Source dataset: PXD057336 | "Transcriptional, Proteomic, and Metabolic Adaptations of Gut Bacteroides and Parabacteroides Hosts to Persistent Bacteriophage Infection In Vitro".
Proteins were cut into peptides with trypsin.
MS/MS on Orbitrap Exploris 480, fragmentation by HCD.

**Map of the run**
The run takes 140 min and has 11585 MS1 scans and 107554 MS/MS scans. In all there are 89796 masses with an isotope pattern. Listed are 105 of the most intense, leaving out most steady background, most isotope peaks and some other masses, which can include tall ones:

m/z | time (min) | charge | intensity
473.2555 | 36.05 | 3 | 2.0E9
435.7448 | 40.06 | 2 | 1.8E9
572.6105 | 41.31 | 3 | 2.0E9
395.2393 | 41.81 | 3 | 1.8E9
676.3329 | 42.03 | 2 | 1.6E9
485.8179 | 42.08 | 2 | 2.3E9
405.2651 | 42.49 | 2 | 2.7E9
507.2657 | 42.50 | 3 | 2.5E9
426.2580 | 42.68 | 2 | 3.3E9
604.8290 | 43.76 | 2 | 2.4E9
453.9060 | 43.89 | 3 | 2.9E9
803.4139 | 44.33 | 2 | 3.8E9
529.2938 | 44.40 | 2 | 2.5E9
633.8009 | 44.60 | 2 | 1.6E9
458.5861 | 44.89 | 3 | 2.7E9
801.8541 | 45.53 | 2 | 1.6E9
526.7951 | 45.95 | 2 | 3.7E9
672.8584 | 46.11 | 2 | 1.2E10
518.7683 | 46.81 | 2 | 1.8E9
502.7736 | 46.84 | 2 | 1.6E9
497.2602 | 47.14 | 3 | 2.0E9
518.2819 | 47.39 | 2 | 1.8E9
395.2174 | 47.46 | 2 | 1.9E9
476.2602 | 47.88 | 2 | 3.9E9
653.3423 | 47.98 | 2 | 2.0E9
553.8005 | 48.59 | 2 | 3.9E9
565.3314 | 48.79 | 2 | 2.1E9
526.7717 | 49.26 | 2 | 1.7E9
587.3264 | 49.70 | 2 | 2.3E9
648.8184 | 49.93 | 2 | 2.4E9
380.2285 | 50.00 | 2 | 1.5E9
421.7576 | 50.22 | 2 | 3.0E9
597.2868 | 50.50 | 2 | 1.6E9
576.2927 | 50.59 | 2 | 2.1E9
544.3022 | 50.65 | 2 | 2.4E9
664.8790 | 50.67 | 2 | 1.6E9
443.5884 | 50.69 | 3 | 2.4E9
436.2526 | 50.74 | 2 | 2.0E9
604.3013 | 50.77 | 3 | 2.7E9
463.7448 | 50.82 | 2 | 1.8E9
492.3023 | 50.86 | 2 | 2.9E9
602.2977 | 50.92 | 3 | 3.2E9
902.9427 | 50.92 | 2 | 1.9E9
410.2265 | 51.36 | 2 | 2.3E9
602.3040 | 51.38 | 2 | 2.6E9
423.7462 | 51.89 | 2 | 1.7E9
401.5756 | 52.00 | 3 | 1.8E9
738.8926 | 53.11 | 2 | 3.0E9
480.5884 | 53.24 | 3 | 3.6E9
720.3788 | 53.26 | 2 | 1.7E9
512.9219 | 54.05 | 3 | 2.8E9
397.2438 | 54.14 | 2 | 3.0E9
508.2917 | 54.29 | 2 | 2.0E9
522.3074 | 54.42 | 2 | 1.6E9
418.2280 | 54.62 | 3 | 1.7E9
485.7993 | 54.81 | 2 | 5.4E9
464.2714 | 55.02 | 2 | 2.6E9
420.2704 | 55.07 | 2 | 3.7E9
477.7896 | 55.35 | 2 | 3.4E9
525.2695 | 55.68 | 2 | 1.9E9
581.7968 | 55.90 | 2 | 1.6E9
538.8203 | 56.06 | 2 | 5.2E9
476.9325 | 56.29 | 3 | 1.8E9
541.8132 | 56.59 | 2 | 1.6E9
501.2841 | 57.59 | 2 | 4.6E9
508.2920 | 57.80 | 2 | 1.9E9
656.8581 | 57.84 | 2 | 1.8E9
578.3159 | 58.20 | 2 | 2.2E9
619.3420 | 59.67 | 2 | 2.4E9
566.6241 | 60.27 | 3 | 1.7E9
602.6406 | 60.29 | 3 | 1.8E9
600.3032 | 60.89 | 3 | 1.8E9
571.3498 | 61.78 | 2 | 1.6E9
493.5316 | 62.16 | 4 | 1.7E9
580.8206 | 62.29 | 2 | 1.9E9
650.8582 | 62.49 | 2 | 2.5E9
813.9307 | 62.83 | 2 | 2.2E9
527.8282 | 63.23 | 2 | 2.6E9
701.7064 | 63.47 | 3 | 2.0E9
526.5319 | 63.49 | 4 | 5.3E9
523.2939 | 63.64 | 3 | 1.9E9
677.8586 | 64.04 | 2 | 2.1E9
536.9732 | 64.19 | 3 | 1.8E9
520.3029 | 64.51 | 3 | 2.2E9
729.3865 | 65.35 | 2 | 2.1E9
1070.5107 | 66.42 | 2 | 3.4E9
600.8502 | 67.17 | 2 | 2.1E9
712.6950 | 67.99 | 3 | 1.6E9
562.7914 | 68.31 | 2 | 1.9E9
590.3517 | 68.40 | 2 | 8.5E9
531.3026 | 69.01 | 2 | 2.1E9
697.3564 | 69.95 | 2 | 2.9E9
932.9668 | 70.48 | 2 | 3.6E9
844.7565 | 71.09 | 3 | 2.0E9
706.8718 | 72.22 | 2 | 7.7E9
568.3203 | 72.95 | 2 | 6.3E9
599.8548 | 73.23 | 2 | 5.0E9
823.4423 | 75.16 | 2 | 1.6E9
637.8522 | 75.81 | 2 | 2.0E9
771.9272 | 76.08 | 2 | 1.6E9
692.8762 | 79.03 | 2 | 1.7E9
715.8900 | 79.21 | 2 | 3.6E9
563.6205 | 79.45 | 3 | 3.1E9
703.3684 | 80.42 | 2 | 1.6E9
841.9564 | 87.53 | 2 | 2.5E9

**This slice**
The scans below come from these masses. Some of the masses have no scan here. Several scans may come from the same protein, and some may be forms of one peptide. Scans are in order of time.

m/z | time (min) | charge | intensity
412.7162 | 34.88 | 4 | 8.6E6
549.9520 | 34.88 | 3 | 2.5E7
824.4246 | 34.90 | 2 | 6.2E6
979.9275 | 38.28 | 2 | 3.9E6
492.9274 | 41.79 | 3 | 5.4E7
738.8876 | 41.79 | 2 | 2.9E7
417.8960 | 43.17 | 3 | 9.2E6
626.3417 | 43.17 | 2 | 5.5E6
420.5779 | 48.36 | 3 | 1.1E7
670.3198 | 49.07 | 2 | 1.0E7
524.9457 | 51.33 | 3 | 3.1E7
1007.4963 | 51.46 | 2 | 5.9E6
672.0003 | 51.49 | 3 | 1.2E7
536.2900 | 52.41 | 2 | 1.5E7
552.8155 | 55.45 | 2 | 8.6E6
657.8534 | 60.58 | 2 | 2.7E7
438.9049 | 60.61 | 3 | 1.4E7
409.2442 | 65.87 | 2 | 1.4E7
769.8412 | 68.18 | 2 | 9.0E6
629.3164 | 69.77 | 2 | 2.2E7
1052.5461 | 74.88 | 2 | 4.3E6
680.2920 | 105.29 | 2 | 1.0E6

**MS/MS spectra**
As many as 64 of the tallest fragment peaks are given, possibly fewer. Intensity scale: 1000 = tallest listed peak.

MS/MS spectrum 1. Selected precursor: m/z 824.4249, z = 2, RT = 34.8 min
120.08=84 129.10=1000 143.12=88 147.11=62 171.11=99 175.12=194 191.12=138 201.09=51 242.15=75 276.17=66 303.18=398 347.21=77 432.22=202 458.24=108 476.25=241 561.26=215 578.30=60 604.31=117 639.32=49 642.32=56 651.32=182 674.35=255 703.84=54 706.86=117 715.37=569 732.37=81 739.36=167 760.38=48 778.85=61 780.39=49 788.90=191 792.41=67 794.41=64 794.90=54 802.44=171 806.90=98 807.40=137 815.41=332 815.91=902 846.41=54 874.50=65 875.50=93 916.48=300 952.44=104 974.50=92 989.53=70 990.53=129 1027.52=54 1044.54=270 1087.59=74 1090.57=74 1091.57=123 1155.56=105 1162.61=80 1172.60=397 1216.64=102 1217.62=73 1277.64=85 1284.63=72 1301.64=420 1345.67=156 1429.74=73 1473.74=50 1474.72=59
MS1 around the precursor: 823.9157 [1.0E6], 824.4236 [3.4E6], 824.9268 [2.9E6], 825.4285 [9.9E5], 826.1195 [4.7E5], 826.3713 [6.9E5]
Explained peaks:
mz,ion
175.12,y1+
303.18,y2+
432.22,y3+
561.26,y4+
674.35,y5+
802.44,y6+
916.48,y7+
1044.54,y8+
1172.60,y9+
1301.64,y10+
651.32,y10++
1429.74,y11+
715.37,y11++
788.90,y12++
347.21,b3+
476.25,b4+
604.31,b5+
732.37,b6+
846.41,b7+
974.50,b8+
1087.59,b9+
1216.64,b10+
1345.67,b11+
1473.74,b12+
1027.52,y8-NH3+
1155.56,y9-NH3+
578.30,y9-NH3++
1284.63,y10-NH3+
642.32,y10-H2O++
706.86,y11-NH3++
780.39,y12-NH3++
458.24,b4-H2O+
191.12,a2+
815.41,precursor-H2O++
815.91,precursor-NH3++
276.17,int. FK
120.08,immonium F
Potential peptides:
1. AFKEQQNKLEEQR (firm)
Apparently also in the isolation window: GLAEDATDEEKAAAKK, 2+, precursor 823.92. Ions: y1+ 147.11, b2+ 171.11, b3+ 242.15, y8+ 874.50, y9+ 989.53, y10+ 1090.57

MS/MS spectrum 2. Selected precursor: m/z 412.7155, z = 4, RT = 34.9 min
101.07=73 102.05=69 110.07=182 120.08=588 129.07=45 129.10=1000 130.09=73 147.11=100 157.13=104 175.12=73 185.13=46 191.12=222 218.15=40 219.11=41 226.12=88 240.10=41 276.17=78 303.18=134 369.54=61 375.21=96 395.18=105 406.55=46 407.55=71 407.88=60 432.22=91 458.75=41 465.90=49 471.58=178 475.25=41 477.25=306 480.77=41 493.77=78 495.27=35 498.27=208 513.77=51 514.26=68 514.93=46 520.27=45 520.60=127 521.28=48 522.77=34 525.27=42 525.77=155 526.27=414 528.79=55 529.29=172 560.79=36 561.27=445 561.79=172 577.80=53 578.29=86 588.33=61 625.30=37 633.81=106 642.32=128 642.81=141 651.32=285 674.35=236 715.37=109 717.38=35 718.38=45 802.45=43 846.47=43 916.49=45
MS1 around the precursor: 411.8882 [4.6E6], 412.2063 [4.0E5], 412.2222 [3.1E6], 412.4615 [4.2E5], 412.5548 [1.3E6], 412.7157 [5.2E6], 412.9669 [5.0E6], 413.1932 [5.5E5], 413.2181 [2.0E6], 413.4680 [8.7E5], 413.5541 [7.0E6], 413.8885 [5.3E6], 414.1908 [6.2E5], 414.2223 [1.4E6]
Same neutral mass as scan 1, in a different charge state and at about the same time. Shared peaks include scan 1's y2+, y3+, y4+, y5+, y6+, y7+, y10++ and y11++.
Explained peaks:
mz,ion
175.12,y1+
303.18,y2+
432.22,y3+
561.27,y4+
674.35,y5+
802.45,y6+
916.49,y7+
458.75,y7++
522.77,y8++
651.32,y10++
715.37,y11++
477.25,y11+++
526.27,y12+++
219.11,b2+
513.77,y8-H2O++
514.26,y8-NH3++
577.80,y9-H2O++
578.29,y9-NH3++
642.32,y10-H2O++
642.81,y10-NH3++
191.12,a2+
276.17,int. FK
101.07,immonium Q
102.05,immonium E
120.08,immonium F
Potential peptides:
1. AFKEQQNKLEEQR (firm)

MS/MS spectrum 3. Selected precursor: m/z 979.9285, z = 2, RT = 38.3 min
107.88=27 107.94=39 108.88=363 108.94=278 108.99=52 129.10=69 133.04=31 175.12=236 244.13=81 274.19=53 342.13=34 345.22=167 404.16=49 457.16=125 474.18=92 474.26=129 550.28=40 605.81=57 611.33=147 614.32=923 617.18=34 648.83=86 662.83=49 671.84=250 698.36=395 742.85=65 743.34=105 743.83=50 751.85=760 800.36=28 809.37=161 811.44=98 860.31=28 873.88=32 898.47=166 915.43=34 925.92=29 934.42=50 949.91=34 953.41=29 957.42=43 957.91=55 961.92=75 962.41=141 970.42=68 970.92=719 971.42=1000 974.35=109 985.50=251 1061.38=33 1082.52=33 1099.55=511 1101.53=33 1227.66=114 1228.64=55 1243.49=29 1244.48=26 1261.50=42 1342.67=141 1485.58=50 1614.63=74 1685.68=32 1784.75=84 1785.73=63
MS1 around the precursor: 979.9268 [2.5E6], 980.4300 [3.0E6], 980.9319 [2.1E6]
Explained peaks: no assignments
Potential peptides: none found

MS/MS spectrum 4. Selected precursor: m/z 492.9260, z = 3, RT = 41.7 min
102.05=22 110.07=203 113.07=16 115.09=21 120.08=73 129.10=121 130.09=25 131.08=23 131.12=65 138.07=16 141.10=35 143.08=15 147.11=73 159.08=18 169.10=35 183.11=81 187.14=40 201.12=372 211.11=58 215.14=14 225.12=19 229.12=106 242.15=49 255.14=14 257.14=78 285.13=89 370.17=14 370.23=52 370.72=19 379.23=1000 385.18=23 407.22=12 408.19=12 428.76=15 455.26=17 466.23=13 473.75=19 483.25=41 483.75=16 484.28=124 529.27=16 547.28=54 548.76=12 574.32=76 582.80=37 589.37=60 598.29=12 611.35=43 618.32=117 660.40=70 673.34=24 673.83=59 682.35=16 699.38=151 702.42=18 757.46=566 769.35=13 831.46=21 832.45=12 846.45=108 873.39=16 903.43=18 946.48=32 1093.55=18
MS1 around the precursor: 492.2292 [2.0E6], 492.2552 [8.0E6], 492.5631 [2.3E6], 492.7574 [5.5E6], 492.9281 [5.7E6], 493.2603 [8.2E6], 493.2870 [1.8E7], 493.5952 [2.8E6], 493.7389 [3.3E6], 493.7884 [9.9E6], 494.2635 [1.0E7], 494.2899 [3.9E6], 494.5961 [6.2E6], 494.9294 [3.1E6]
Explained peaks:
mz,ion
147.11,y1+
574.32,y5+
702.42,y6+
831.46,y7+
946.48,y8+
473.75,y8++
1093.55,y9+
547.28,y9++
582.80,y10++
618.32,y11++
682.35,y12++
242.15,b2+
129.10,y1-H2O+
130.09,y1-NH3+
407.22,y7-H2O++
673.34,y12-H2O++
673.83,y12-NH3++
225.12,b2-NH3+
102.05,immonium E
120.08,immonium F
Potential peptides:
1. LQAAFDEKPQTTK (firm)

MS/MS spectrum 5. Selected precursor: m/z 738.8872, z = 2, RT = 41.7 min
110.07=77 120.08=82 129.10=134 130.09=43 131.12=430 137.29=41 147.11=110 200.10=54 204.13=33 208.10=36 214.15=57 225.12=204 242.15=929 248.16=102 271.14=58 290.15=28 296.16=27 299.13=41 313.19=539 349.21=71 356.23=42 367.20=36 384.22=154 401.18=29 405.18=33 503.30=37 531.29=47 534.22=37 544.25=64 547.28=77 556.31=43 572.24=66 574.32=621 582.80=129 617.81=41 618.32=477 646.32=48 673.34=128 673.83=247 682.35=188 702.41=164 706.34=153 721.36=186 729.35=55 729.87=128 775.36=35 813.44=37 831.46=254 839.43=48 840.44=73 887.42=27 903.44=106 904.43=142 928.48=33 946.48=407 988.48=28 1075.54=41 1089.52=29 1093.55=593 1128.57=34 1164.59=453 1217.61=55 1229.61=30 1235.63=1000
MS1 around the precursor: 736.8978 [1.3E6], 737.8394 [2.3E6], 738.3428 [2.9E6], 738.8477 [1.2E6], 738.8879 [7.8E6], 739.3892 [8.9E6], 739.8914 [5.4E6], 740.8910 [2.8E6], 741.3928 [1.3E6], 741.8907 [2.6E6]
The same neutral mass as scan 4, at another charge and at about the same time. The peaks in common include scan 4's y6+, y7+, y8+, y9+, y9++, y10++, y11++ and y12++.
Explained peaks:
mz,ion
147.11,y1+
248.16,y2+
349.21,y3+
574.32,y5+
702.41,y6+
831.46,y7+
946.48,y8+
1093.55,y9+
547.28,y9++
1164.59,y10+
582.80,y10++
1235.63,y11+
618.32,y11++
682.35,y12++
242.15,b2+
313.19,b3+
384.22,b4+
531.29,b5+
646.32,b6+
775.36,b7+
1128.57,b10+
1229.61,b11+
129.10,y1-H2O+
130.09,y1-NH3+
556.31,y5-H2O+
813.44,y7-H2O+
928.48,y8-H2O+
1075.54,y9-H2O+
1217.61,y11-H2O+
673.34,y12-H2O++
673.83,y12-NH3++
225.12,b2-NH3+
296.16,b3-NH3+
367.20,b4-NH3+
214.15,a2+
356.23,a4+
503.30,a5+
200.10,int. QA
271.14,int. QAA
290.15,int. AAF
405.18,int. AAFD
120.08,immonium F
Potential peptides:
1. LQAAFDEKPQTTK (firm)

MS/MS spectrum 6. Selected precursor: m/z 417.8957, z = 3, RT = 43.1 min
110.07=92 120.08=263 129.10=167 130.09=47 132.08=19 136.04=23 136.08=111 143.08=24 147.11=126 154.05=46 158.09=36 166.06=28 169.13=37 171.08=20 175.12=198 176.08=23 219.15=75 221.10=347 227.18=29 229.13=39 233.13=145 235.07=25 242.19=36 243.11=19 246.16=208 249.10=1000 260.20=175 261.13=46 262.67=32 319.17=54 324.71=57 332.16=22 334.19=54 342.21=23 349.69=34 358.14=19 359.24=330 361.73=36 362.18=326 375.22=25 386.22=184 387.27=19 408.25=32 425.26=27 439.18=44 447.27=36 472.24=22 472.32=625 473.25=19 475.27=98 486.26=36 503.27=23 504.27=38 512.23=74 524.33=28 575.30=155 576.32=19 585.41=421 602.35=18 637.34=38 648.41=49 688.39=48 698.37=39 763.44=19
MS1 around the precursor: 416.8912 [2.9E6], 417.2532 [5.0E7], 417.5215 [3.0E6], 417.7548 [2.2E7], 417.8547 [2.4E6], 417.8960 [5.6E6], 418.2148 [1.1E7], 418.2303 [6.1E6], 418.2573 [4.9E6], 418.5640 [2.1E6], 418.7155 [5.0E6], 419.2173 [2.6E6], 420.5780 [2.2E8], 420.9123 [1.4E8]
Explained peaks:
mz,ion
147.11,y1+
648.41,y5+
324.71,y5++
763.44,y6+
503.27,y8++
129.10,y1-H2O+
130.09,y1-NH3+
219.15,a2+
120.08,immonium F
136.08,immonium Y
Potential peptides:
1. FVNQDPYLKK (good)
Apparently also in the isolation window: M(+15.99)LAEDLK, 2+, precursor 418.21. Ions: y2+ 260.20, b2+ 261.13, b3+ 332.16, y3+ 375.22, y4+ 504.27, y5+ 575.30, y6+ 688.39

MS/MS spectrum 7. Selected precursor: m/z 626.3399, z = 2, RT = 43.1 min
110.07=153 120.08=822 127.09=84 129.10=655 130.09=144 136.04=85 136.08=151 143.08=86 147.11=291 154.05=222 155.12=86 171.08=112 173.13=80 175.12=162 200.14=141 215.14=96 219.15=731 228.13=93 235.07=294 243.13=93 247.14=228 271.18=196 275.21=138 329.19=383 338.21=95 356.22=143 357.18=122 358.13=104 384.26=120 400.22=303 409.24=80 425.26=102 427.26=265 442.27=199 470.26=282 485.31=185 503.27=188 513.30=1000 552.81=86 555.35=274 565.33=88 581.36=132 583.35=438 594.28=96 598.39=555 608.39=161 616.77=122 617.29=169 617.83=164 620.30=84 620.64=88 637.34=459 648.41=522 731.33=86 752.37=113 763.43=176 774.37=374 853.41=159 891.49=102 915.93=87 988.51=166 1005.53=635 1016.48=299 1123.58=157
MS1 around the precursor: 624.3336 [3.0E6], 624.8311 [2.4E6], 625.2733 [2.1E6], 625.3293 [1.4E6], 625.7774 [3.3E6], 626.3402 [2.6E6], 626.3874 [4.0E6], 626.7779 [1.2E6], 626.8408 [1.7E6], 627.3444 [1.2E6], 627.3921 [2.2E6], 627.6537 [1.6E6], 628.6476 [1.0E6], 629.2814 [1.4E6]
Same neutral mass as scan 6, in a different charge state and at about the same time. The peaks in common include scan 6's y1+, y5+, y6+ and y8++.
Explained peaks:
mz,ion
147.11,y1+
275.21,y2+
648.41,y5+
763.43,y6+
891.49,y7+
1005.53,y8+
503.27,y8++
552.81,y9++
247.14,b2+
129.10,y1-H2O+
130.09,y1-NH3+
988.51,y8-NH3+
219.15,a2+
617.83,precursor-NH3++
358.13,int. NQD
120.08,immonium F
136.08,immonium Y
Potential peptides:
1. FVNQDPYLKK (firm)

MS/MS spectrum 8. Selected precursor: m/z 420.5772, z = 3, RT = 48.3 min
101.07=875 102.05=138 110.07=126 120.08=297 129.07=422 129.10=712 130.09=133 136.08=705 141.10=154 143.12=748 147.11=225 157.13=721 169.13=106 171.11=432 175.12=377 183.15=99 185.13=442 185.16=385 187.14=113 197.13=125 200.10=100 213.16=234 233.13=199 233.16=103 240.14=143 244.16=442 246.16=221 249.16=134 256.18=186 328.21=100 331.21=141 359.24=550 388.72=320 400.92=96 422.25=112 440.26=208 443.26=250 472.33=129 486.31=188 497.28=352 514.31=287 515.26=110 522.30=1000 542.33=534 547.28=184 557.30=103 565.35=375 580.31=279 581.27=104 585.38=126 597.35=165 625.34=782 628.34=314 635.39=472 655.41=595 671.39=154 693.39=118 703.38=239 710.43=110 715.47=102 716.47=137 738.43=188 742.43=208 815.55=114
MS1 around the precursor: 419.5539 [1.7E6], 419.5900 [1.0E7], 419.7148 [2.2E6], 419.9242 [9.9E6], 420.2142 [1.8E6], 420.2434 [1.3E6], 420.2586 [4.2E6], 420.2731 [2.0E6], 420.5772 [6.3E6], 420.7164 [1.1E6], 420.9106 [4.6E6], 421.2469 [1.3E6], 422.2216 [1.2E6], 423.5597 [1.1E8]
Explained peaks:
mz,ion
175.12,y1+
246.16,y2+
359.24,y3+
522.30,y4+
635.39,y5+
256.18,b2+
440.26,b4+
497.28,b5+
625.34,b6+
738.43,b7+
120.08,b2-NH3++
422.25,b4-H2O+
240.14,b5-H2O++
597.35,a6+
710.43,a7+
101.07,immonium Q
136.08,immonium Y
Potential peptides:
1. RVPSGQLYLAR (firm)

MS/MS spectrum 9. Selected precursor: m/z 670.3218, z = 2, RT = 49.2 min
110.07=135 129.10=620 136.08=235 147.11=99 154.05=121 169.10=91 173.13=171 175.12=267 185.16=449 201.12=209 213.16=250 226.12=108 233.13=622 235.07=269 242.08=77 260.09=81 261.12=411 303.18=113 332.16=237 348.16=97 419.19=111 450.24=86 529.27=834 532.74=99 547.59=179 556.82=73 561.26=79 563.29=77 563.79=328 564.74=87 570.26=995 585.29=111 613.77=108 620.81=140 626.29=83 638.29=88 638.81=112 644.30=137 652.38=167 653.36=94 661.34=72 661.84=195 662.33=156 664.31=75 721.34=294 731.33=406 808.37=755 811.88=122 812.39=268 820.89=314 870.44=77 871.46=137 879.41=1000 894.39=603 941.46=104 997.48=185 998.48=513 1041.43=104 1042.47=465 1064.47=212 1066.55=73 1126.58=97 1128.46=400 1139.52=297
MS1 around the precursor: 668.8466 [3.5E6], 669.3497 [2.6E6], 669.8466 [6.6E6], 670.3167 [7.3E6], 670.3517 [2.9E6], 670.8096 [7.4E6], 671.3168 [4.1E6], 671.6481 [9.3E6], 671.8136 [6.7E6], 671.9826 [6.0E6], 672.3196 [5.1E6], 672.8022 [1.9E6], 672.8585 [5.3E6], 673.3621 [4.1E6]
Explained peaks:
mz,ion
175.12,y1+
664.31,y6+
721.34,y7+
808.37,y8+
879.41,y9+
1042.47,y10+
1139.52,y11+
570.26,y11++
613.77,y12++
201.12,b2+
561.26,y11-H2O++
173.13,a2+
332.16,int. PYA
348.16,int. SPY
419.19,int. SPYA
136.08,immonium Y
Potential peptides:
1. ISPYASGNNFGGR (firm)
Apparently also in the isolation window: VLSM(+15.99)YSDPEQR, 2+, precursor 670.81. Ions: b2+ 213.16, y2+ 303.18, y4+ 529.27, y5+ 644.30, y6+ 731.33, y7+ 894.39, y8+ 1041.43, y9+ 1128.46

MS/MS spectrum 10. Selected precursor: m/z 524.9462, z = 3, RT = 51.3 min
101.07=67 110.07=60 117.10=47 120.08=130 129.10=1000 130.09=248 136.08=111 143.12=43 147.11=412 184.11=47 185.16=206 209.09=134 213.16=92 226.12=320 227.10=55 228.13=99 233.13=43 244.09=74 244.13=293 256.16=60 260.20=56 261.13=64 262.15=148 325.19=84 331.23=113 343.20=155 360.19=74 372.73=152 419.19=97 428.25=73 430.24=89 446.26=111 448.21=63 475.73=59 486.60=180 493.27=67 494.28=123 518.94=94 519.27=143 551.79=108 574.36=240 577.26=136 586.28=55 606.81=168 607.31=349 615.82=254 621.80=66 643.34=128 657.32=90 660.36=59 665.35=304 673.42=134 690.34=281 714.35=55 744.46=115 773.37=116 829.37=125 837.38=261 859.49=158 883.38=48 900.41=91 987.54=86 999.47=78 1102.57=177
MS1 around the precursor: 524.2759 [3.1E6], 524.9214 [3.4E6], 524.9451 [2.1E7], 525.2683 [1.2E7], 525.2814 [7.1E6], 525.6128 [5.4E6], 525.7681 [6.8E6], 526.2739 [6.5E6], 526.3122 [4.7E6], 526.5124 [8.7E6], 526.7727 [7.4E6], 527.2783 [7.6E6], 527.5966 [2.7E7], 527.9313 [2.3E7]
Explained peaks:
mz,ion
147.11,y1+
987.54,y8+
494.28,y8++
1102.57,y9+
551.79,y9++
615.82,y10++
665.35,y11++
486.60,y12+++
244.13,b2+
343.20,b3+
586.28,b5+
129.10,y1-H2O+
130.09,y1-NH3+
606.81,y10-H2O++
607.31,y10-NH3++
226.12,b2-H2O+
227.10,b2-NH3+
325.19,b3-H2O+
518.94,precursor-H2O+++
519.27,precursor-NH3+++
101.07,immonium Q
Potential peptides:
1. DKVQDLLEQ(+0.98)AREK (fair)

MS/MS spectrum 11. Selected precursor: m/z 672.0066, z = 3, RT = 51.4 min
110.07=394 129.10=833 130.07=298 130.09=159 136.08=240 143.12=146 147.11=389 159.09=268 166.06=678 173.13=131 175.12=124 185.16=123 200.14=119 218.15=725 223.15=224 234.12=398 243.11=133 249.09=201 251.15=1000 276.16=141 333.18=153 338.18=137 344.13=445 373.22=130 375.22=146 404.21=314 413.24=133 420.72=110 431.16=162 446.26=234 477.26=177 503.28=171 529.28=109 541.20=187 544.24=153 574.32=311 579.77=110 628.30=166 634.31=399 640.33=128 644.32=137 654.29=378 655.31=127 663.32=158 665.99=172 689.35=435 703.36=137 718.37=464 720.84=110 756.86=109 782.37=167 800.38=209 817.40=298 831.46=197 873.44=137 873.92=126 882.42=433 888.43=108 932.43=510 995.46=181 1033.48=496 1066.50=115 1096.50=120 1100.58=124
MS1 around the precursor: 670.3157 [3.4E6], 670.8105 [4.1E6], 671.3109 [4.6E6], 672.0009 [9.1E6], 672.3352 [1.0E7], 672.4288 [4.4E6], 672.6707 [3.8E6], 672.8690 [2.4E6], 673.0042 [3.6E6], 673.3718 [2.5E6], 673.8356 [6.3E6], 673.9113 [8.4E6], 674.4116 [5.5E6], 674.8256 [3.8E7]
Explained peaks:
mz,ion
147.11,y1+
218.15,y2+
333.18,y3+
404.21,y4+
503.28,y5+
574.32,y6+
689.35,y7+
817.40,y8+
932.43,y9+
1033.48,y10+
782.37,y14++
882.42,y16++
634.31,y17+++
251.15,b2+
338.18,b3+
720.84,b12++
129.10,y1-H2O+
130.09,y1-NH3+
200.14,y2-H2O+
800.38,y8-NH3+
873.92,y16-NH3++
223.15,a2+
665.99,precursor-H2O+++
110.07,immonium H
159.09,immonium W
Potential peptides:
1. IHSLKDTWTDQDAVADAK (good)

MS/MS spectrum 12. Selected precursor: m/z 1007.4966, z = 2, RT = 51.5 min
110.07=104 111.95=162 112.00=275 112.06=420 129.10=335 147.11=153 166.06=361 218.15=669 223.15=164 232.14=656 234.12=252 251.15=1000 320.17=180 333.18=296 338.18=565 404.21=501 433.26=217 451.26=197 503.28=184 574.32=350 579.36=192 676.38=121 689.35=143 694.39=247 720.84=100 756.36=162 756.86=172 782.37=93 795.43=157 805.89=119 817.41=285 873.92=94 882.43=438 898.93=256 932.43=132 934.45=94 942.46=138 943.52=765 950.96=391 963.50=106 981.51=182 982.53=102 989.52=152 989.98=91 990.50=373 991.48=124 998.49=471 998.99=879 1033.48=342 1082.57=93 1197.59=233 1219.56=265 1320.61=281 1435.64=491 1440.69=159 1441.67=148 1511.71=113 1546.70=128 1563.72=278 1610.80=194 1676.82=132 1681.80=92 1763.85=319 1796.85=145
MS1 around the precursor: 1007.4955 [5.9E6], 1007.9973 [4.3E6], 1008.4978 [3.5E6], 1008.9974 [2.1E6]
Same neutral mass as scan 11, at another charge and at about the same time. Recurring here: scan 11's y5+, y6+, y7+, y8+, y9+, y10+, y14++ and y16++.
Explained peaks:
mz,ion
147.11,y1+
218.15,y2+
333.18,y3+
404.21,y4+
503.28,y5+
574.32,y6+
689.35,y7+
817.41,y8+
932.43,y9+
1033.48,y10+
1219.56,y11+
1320.61,y12+
1435.64,y13+
1563.72,y14+
782.37,y14++
1676.82,y15+
1763.85,y16+
882.43,y16++
950.96,y17++
251.15,b2+
338.18,b3+
451.26,b4+
579.36,b5+
694.39,b6+
795.43,b7+
981.51,b8+
1082.57,b9+
1197.59,b10+
1440.69,b12+
720.84,b12++
1511.71,b13+
756.36,b13++
1610.80,b14+
805.89,b14++
1796.85,b16+
898.93,b16++
934.45,b17++
129.10,y1-H2O+
1546.70,y14-NH3+
873.92,y16-NH3++
320.17,b3-H2O+
433.26,b4-H2O+
676.38,b6-H2O+
963.50,b8-H2O+
223.15,a2+
998.49,precursor-H2O++
998.99,precursor-NH3++
110.07,immonium H
756.86,b13++ isotope
Potential peptides:
1. IHSLKDTWTDQDAVADAK (firm)

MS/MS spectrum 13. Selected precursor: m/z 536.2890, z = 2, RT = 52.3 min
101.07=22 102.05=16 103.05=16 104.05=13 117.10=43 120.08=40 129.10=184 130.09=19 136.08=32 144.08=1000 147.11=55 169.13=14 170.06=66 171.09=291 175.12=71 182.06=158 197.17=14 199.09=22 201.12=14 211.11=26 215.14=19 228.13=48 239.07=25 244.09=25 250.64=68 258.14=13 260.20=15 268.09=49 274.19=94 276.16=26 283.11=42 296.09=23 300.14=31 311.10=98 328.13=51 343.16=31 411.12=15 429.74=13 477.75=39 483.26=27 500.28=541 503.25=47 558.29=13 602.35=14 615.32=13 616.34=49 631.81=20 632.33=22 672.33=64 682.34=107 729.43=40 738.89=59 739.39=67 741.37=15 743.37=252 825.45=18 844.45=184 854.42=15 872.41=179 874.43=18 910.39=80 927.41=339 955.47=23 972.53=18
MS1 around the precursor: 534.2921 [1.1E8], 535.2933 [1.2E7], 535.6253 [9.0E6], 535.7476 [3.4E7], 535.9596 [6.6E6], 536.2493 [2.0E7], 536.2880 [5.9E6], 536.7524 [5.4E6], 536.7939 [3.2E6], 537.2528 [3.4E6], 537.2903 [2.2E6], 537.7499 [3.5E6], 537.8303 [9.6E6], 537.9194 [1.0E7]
Explained peaks:
mz,ion
175.12,y1+
503.25,y4+
616.34,y5+
729.43,y6+
844.45,y7+
228.13,b2+
343.16,b3+
955.47,y8-NH3+
477.75,y8-H2O++
211.11,b2-NH3+
101.07,immonium Q
102.05,immonium E
Potential peptides:
1. VQDLLEQAR (good)

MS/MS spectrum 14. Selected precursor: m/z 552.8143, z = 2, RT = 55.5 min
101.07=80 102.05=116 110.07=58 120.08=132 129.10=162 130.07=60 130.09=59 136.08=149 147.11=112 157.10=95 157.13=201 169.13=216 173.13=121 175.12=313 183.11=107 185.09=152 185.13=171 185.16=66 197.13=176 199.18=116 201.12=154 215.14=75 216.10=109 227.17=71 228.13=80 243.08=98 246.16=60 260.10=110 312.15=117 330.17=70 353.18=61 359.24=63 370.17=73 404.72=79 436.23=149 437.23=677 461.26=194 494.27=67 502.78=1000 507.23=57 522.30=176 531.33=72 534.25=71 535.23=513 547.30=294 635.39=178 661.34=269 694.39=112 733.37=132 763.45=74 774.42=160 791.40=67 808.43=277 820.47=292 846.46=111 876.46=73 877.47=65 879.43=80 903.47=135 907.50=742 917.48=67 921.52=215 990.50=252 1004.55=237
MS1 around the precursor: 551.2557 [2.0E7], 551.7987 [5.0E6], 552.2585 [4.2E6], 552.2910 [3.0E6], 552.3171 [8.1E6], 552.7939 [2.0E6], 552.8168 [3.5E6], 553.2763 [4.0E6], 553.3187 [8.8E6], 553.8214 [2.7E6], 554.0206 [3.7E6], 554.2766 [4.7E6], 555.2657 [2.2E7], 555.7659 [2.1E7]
Explained peaks:
mz,ion
175.12,y1+
246.16,y2+
359.24,y3+
522.30,y4+
635.39,y5+
763.45,y6+
820.47,y7+
907.50,y8+
1004.55,y9+
502.78,y9++
197.13,b2+
169.13,a2+
370.17,int. PSGQ
101.07,immonium Q
136.08,immonium Y
Potential peptides:
1. VPSGQLYLAR at M+1 (firm)

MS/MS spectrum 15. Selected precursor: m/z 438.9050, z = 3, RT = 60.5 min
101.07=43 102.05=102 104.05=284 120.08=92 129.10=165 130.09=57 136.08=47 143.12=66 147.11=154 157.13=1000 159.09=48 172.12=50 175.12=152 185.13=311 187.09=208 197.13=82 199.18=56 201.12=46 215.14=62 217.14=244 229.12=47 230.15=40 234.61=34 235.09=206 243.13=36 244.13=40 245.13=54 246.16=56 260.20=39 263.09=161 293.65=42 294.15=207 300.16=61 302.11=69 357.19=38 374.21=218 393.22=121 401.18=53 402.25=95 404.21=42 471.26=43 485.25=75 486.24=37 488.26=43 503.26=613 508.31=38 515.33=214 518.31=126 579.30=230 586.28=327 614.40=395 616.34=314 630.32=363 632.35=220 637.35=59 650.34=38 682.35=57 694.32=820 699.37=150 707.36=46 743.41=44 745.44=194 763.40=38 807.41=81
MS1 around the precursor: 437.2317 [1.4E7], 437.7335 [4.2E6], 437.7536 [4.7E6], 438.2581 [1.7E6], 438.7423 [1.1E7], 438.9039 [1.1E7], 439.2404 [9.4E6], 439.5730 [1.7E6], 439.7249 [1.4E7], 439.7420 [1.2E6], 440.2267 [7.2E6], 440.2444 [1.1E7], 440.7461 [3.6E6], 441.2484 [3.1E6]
Against scan 13, the neutral mass is about 243.13 Da heavier. Shared peaks include scan 13's y1+, y4+ and y5+. Moved by the same mass: scan 13's b2+ to 471.26 (b4+ here), b3+ to 586.28 (b5+ here).
Explained peaks:
mz,ion
175.12,y1+
246.16,y2+
374.21,y3+
503.26,y4+
616.34,y5+
244.13,b2+
471.26,b4+
586.28,b5+
293.65,b5++
699.37,b6+
357.19,y3-NH3+
485.25,y4-H2O+
682.35,b6-NH3+
101.07,immonium Q
102.05,immonium E
Potential peptides:
1. DKVQDLLEQAR (firm)
Apparently also in the isolation window: ALDWVM(+15.99)K, 2+, precursor 439.72. Ions: y1+ 147.11, b2+ 185.13, y2+ 294.15, b3+ 300.16, y3+ 393.22, y4+ 579.30, y5+ 694.32, y6+ 807.41

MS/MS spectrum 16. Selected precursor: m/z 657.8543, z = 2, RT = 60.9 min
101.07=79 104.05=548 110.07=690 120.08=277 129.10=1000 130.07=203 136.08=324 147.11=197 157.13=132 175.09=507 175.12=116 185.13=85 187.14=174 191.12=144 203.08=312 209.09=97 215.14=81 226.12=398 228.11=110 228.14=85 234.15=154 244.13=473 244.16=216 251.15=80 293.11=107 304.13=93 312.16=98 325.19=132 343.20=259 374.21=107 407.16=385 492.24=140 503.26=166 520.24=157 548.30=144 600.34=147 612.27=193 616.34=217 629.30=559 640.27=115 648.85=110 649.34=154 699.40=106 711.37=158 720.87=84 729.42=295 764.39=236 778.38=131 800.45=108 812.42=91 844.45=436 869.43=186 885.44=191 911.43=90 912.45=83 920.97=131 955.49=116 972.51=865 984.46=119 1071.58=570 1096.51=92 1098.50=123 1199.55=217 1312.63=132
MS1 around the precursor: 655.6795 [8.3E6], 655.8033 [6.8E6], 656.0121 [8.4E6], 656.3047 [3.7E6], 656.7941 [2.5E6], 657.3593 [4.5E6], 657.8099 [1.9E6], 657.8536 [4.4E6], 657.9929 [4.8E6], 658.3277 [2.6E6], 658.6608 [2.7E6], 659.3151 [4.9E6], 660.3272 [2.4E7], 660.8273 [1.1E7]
Same neutral mass as scan 15, at another charge and at about the same time. The peaks in common include scan 15's b2+, y1+, y3+, y4+ and y5+.
Explained peaks:
mz,ion
175.12,y1+
374.21,y3+
503.26,y4+
616.34,y5+
729.42,y6+
844.45,y7+
972.51,y8+
1071.58,y9+
600.34,y10++
244.13,b2+
343.20,b3+
955.49,y8-NH3+
226.12,b2-H2O+
325.19,b3-H2O+
648.85,precursor-H2O++
649.34,precursor-NH3++
101.07,immonium Q
Potential peptides:
1. DKVQDLLEQAR (firm)
Apparently also in the isolation window: MATIDKLTNDGTYSNLSK, 3+, precursor 657.99. Ions: y1+ 147.11, b2+ 203.08, y2+ 234.15, b3+ 304.13, y5+ 548.30, y6+ 711.37, y8+ 869.43, y9+ 984.46, y10+ 1098.50, y11+ 1199.55, y12+ 1312.63

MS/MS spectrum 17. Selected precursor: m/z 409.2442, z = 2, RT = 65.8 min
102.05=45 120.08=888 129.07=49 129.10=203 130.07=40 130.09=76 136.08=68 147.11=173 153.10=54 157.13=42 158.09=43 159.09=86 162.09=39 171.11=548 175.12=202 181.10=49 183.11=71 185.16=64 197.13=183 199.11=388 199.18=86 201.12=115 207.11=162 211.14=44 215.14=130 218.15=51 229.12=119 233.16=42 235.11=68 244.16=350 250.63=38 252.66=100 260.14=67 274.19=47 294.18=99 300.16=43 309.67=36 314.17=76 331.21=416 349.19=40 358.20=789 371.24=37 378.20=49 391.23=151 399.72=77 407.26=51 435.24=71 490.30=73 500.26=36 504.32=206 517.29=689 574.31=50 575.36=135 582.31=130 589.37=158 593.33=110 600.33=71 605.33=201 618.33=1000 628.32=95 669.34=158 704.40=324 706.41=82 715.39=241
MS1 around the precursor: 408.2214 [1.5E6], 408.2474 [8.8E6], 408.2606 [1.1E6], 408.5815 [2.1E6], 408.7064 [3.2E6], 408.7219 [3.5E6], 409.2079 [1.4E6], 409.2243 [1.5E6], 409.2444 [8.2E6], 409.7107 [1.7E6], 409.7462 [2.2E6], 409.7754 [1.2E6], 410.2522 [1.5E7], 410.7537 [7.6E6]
Explained peaks:
mz,ion
147.11,y1+
244.16,y2+
391.23,y3+
490.30,y4+
589.37,y5+
704.40,y6+
229.12,b2+
129.10,y1-H2O+
130.09,y1-NH3+
201.12,a2+
314.17,int. DVV
120.08,immonium F
Potential peptides:
1. LDVVFPK (firm)

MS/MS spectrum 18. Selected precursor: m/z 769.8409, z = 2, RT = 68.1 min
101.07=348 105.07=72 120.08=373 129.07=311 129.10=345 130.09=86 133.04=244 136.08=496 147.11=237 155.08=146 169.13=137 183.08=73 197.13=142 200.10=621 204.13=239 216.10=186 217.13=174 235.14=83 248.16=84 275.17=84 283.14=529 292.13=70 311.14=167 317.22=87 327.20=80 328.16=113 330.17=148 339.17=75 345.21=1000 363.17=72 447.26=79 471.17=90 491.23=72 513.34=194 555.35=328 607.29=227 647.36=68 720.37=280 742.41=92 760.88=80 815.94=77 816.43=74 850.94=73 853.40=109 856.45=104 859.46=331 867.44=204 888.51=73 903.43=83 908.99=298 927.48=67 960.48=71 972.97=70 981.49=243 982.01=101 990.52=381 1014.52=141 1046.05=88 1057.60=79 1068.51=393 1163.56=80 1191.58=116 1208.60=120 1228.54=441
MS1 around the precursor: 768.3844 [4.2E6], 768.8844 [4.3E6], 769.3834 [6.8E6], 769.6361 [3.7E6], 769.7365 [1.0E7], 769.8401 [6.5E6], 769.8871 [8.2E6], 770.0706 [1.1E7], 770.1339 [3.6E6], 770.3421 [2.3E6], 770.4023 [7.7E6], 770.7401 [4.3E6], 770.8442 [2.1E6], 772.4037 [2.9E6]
Explained peaks:
mz,ion
147.11,y1+
275.17,y3+
447.26,y5+
607.29,y6+
720.37,y7+
867.44,y8+
981.49,y9+
1068.51,y10+
1228.54,y11+
311.14,b2+
471.17,b3+
129.10,y1-H2O+
130.09,y1-NH3+
283.14,a2+
200.10,int. AGA
120.08,immonium F
133.04,immonium C(cam)
136.08,immonium Y
Potential peptides:
1. FYC(+57.02)SNFLC(+57.02)TAGAK (firm)
Apparently also in the isolation window: SQAEKVGDNYDKIEQVASVSANNDPVIGK, 4+, precursor 769.63. Ions: y2+ 204.13, b2+ 216.10, y3+ 317.22, y5+ 513.34, y7+ 742.41, y8+ 856.45, y9+ 927.48, y10+ 1014.52

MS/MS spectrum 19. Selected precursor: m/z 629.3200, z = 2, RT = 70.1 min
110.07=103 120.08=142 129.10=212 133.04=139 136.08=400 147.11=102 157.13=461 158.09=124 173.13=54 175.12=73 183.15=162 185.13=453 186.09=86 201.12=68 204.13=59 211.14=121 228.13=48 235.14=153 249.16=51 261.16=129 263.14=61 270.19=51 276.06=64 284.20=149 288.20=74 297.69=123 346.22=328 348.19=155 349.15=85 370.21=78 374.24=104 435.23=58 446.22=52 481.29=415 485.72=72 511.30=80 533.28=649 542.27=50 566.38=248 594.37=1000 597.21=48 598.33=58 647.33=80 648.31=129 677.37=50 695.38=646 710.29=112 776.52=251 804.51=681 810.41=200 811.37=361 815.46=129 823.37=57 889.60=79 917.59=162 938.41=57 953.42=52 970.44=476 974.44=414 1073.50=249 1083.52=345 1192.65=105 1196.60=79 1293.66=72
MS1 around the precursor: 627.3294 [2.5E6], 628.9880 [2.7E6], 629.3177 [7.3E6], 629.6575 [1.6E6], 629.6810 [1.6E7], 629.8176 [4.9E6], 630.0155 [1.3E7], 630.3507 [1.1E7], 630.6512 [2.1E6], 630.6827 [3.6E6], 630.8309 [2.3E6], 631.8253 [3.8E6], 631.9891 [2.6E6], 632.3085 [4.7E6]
Explained peaks:
mz,ion
175.12,y1+
533.28,y4+
648.31,y5+
811.37,y6+
974.44,y7+
1073.50,y8+
185.13,b2+
284.20,b3+
158.09,y1-NH3+
157.13,a2+
120.08,immonium F
136.08,immonium Y
Potential peptides:
1. AIVYYDPNFR (good)
Apparently also in the isolation window: RIPNLPIIC(+57.02)DPSHIGGK, 3+, precursor 629.68. Ions: y1+ 147.11, y2+ 204.13, y3+ 261.16, b2+ 270.19, y4+ 374.24, b4+ 481.29, y5+ 511.30, b5+ 594.37, y6+ 598.33, y7+ 695.38, b7+ 804.51, y8+ 810.41, b8+ 917.59, y9+ 970.44, y10+ 1083.52, b10+ 1192.65, y11+ 1196.60, y12+ 1293.66

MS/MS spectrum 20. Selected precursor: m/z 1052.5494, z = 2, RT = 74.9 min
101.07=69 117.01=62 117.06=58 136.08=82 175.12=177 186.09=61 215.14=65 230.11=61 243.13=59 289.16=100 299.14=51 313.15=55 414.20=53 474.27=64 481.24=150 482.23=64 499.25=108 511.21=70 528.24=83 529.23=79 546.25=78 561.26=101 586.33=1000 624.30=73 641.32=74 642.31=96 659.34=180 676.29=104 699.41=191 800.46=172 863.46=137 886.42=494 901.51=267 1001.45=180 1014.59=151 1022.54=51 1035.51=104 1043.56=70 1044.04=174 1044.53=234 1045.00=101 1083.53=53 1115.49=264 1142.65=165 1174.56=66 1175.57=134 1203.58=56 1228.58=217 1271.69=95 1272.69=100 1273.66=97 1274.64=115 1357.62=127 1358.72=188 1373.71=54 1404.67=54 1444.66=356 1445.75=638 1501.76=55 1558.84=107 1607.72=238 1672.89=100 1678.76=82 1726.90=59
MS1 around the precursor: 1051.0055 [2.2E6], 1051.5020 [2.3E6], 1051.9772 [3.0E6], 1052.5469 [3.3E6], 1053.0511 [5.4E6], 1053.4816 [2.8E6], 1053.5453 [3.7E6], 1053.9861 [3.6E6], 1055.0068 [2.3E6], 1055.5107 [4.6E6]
Explained peaks:
mz,ion
175.12,y1+
289.16,y2+
586.33,y5+
699.41,y6+
800.46,y7+
901.51,y8+
1014.59,y9+
1142.65,y10+
1271.69,y11+
1358.72,y12+
1445.75,y13+
1558.84,y14+
1672.89,y15+
230.11,b3+
546.25,b6+
659.34,b7+
1203.58,b12+
313.15,b4-H2O+
414.20,b5-H2O+
528.24,b6-H2O+
529.23,b6-NH3+
641.32,b7-H2O+
642.31,b7-NH3+
1044.04,precursor-NH3++
215.14,int. LT
101.07,immonium Q
1272.69,y11+ isotope
Potential peptides:
1. TGATTNISSEQLTTLPSINR (firm)
Apparently also in the isolation window: ELANAYSELNDPLDQEER, 2+, precursor 1053.48. Ions: b2+ 243.13, b5+ 499.25, y4+ 561.26, y5+ 676.29, y7+ 886.42, y8+ 1001.45, y9+ 1115.49, y10+ 1228.58, y11+ 1357.62, y12+ 1444.66, y13+ 1607.72, y14+ 1678.76

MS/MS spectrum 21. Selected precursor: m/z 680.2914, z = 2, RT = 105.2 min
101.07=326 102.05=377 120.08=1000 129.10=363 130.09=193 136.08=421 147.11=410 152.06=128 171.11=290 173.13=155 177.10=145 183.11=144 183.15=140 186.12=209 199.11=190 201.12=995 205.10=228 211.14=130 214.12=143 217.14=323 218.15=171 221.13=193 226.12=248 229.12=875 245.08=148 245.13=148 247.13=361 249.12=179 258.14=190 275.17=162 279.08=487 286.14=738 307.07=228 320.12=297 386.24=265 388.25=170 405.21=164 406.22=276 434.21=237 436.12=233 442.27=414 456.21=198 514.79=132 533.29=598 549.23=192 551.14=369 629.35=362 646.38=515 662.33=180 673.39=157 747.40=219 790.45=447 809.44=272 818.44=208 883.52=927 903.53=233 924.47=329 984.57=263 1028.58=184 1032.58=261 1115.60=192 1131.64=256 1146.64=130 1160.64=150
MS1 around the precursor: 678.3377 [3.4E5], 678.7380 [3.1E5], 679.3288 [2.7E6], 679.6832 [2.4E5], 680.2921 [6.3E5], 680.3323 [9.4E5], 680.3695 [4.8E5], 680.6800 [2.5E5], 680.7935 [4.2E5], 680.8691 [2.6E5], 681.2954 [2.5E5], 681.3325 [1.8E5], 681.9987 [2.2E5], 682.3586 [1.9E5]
Explained peaks:
mz,ion
147.11,y1+
218.15,y2+
533.29,y5+
646.38,y6+
809.44,y7+
924.47,y8+
307.07,b2+
436.12,b3+
551.14,b4+
129.10,y1-H2O+
130.09,y1-NH3+
201.12,y2-NH3+
258.14,y5-H2O++
629.35,y6-NH3+
279.08,a2+
102.05,immonium E
136.08,immonium Y
Potential peptides:
1. C(+39.99)YEDYISDLAK (fair)

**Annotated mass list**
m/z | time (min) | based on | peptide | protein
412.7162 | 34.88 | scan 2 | AFKEQQNKLEEQR | Tetratricopeptide repeat protein (A0A4Q5HHU7)
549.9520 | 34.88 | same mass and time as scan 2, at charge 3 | AFKEQQNKLEEQR | Tetratricopeptide repeat protein (A0A4Q5HHU7)
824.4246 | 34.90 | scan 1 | AFKEQQNKLEEQR | Tetratricopeptide repeat protein (A0A4Q5HHU7)
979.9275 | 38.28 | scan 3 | not assigned | -
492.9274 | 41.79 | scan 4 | LQAAFDEKPQTTK | Tetratricopeptide repeat protein (A0A4Q5HHU7)
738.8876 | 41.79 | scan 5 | LQAAFDEKPQTTK | Tetratricopeptide repeat protein (A0A4Q5HHU7)
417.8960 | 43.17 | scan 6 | FVNQDPYLKK | TonB-dependent receptor (A0AB37MDV7)
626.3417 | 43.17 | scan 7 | FVNQDPYLKK | TonB-dependent receptor (A0AB37MDV7)
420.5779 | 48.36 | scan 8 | RVPSGQLYLAR | Tetratricopeptide repeat protein (A0A4Q5HHU7)
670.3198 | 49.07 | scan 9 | ISPYASGNNFGGR | TonB-dependent receptor (A0AB37MDV7)
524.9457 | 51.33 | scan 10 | DKVQDLLEQ(+0.98)AREK (uncertain) | Carbohydrate kinase (A0A414LE98), if the peptide is right
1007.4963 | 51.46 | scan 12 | IHSLKDTWTDQDAVADAK | Tetratricopeptide repeat protein (A0A4Q5HHU7)
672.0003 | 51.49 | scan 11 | IHSLKDTWTDQDAVADAK | Tetratricopeptide repeat protein (A0A4Q5HHU7)
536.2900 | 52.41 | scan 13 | VQDLLEQAR | Carbohydrate kinase (A0A414LE98)
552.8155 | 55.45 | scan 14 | VPSGQLYLAR at M+1 | Tetratricopeptide repeat protein (A0A4Q5HHU7)
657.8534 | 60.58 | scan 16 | DKVQDLLEQAR | Carbohydrate kinase (A0A414LE98)
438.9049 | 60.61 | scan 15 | DKVQDLLEQAR | Carbohydrate kinase (A0A414LE98)
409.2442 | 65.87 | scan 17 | LDVVFPK | Carbohydrate kinase (A0A414LE98)
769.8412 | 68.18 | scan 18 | FYC(+57.02)SNFLC(+57.02)TAGAK | Carbohydrate kinase (A0A414LE98)
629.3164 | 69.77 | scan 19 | AIVYYDPNFR | Carbohydrate kinase (A0A414LE98)
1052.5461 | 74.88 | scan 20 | TGATTNISSEQLTTLPSINR | TonB-dependent receptor (A0AB37MDV7)
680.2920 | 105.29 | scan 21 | C(+39.99)YEDYISDLAK (uncertain) | Tetratricopeptide repeat protein (A0A4Q5HHU7), if the peptide is right

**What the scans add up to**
- Scans 1, 2, 4, 5, 8, 11, 12 and 14: 5 peptides of Tetratricopeptide repeat protein (EAJ06_02155, A0A4Q5HHU7, Bacteroides intestinalis). These scans cover residues 83-93, 346-363, 366-378 and 416-428 of its 476 residues. Scan 21 may belong here too.
- Scans 6, 7, 9 and 20: 3 peptides of TonB-dependent receptor (DWZ32_00135, A0AB37MDV7, Bacteroides intestinalis). These scans cover residues 131-150, 158-170 and 962-971 of its 1090 residues.
- Scans 13, 15, 16, 17, 18 and 19: 5 peptides of Carbohydrate kinase (DW712_07340, A0A414LE98, Bacteroides intestinalis). These scans cover residues 107-113, 134-144, 148-157 and 207-219 of its 309 residues. Scan 10 may belong here too.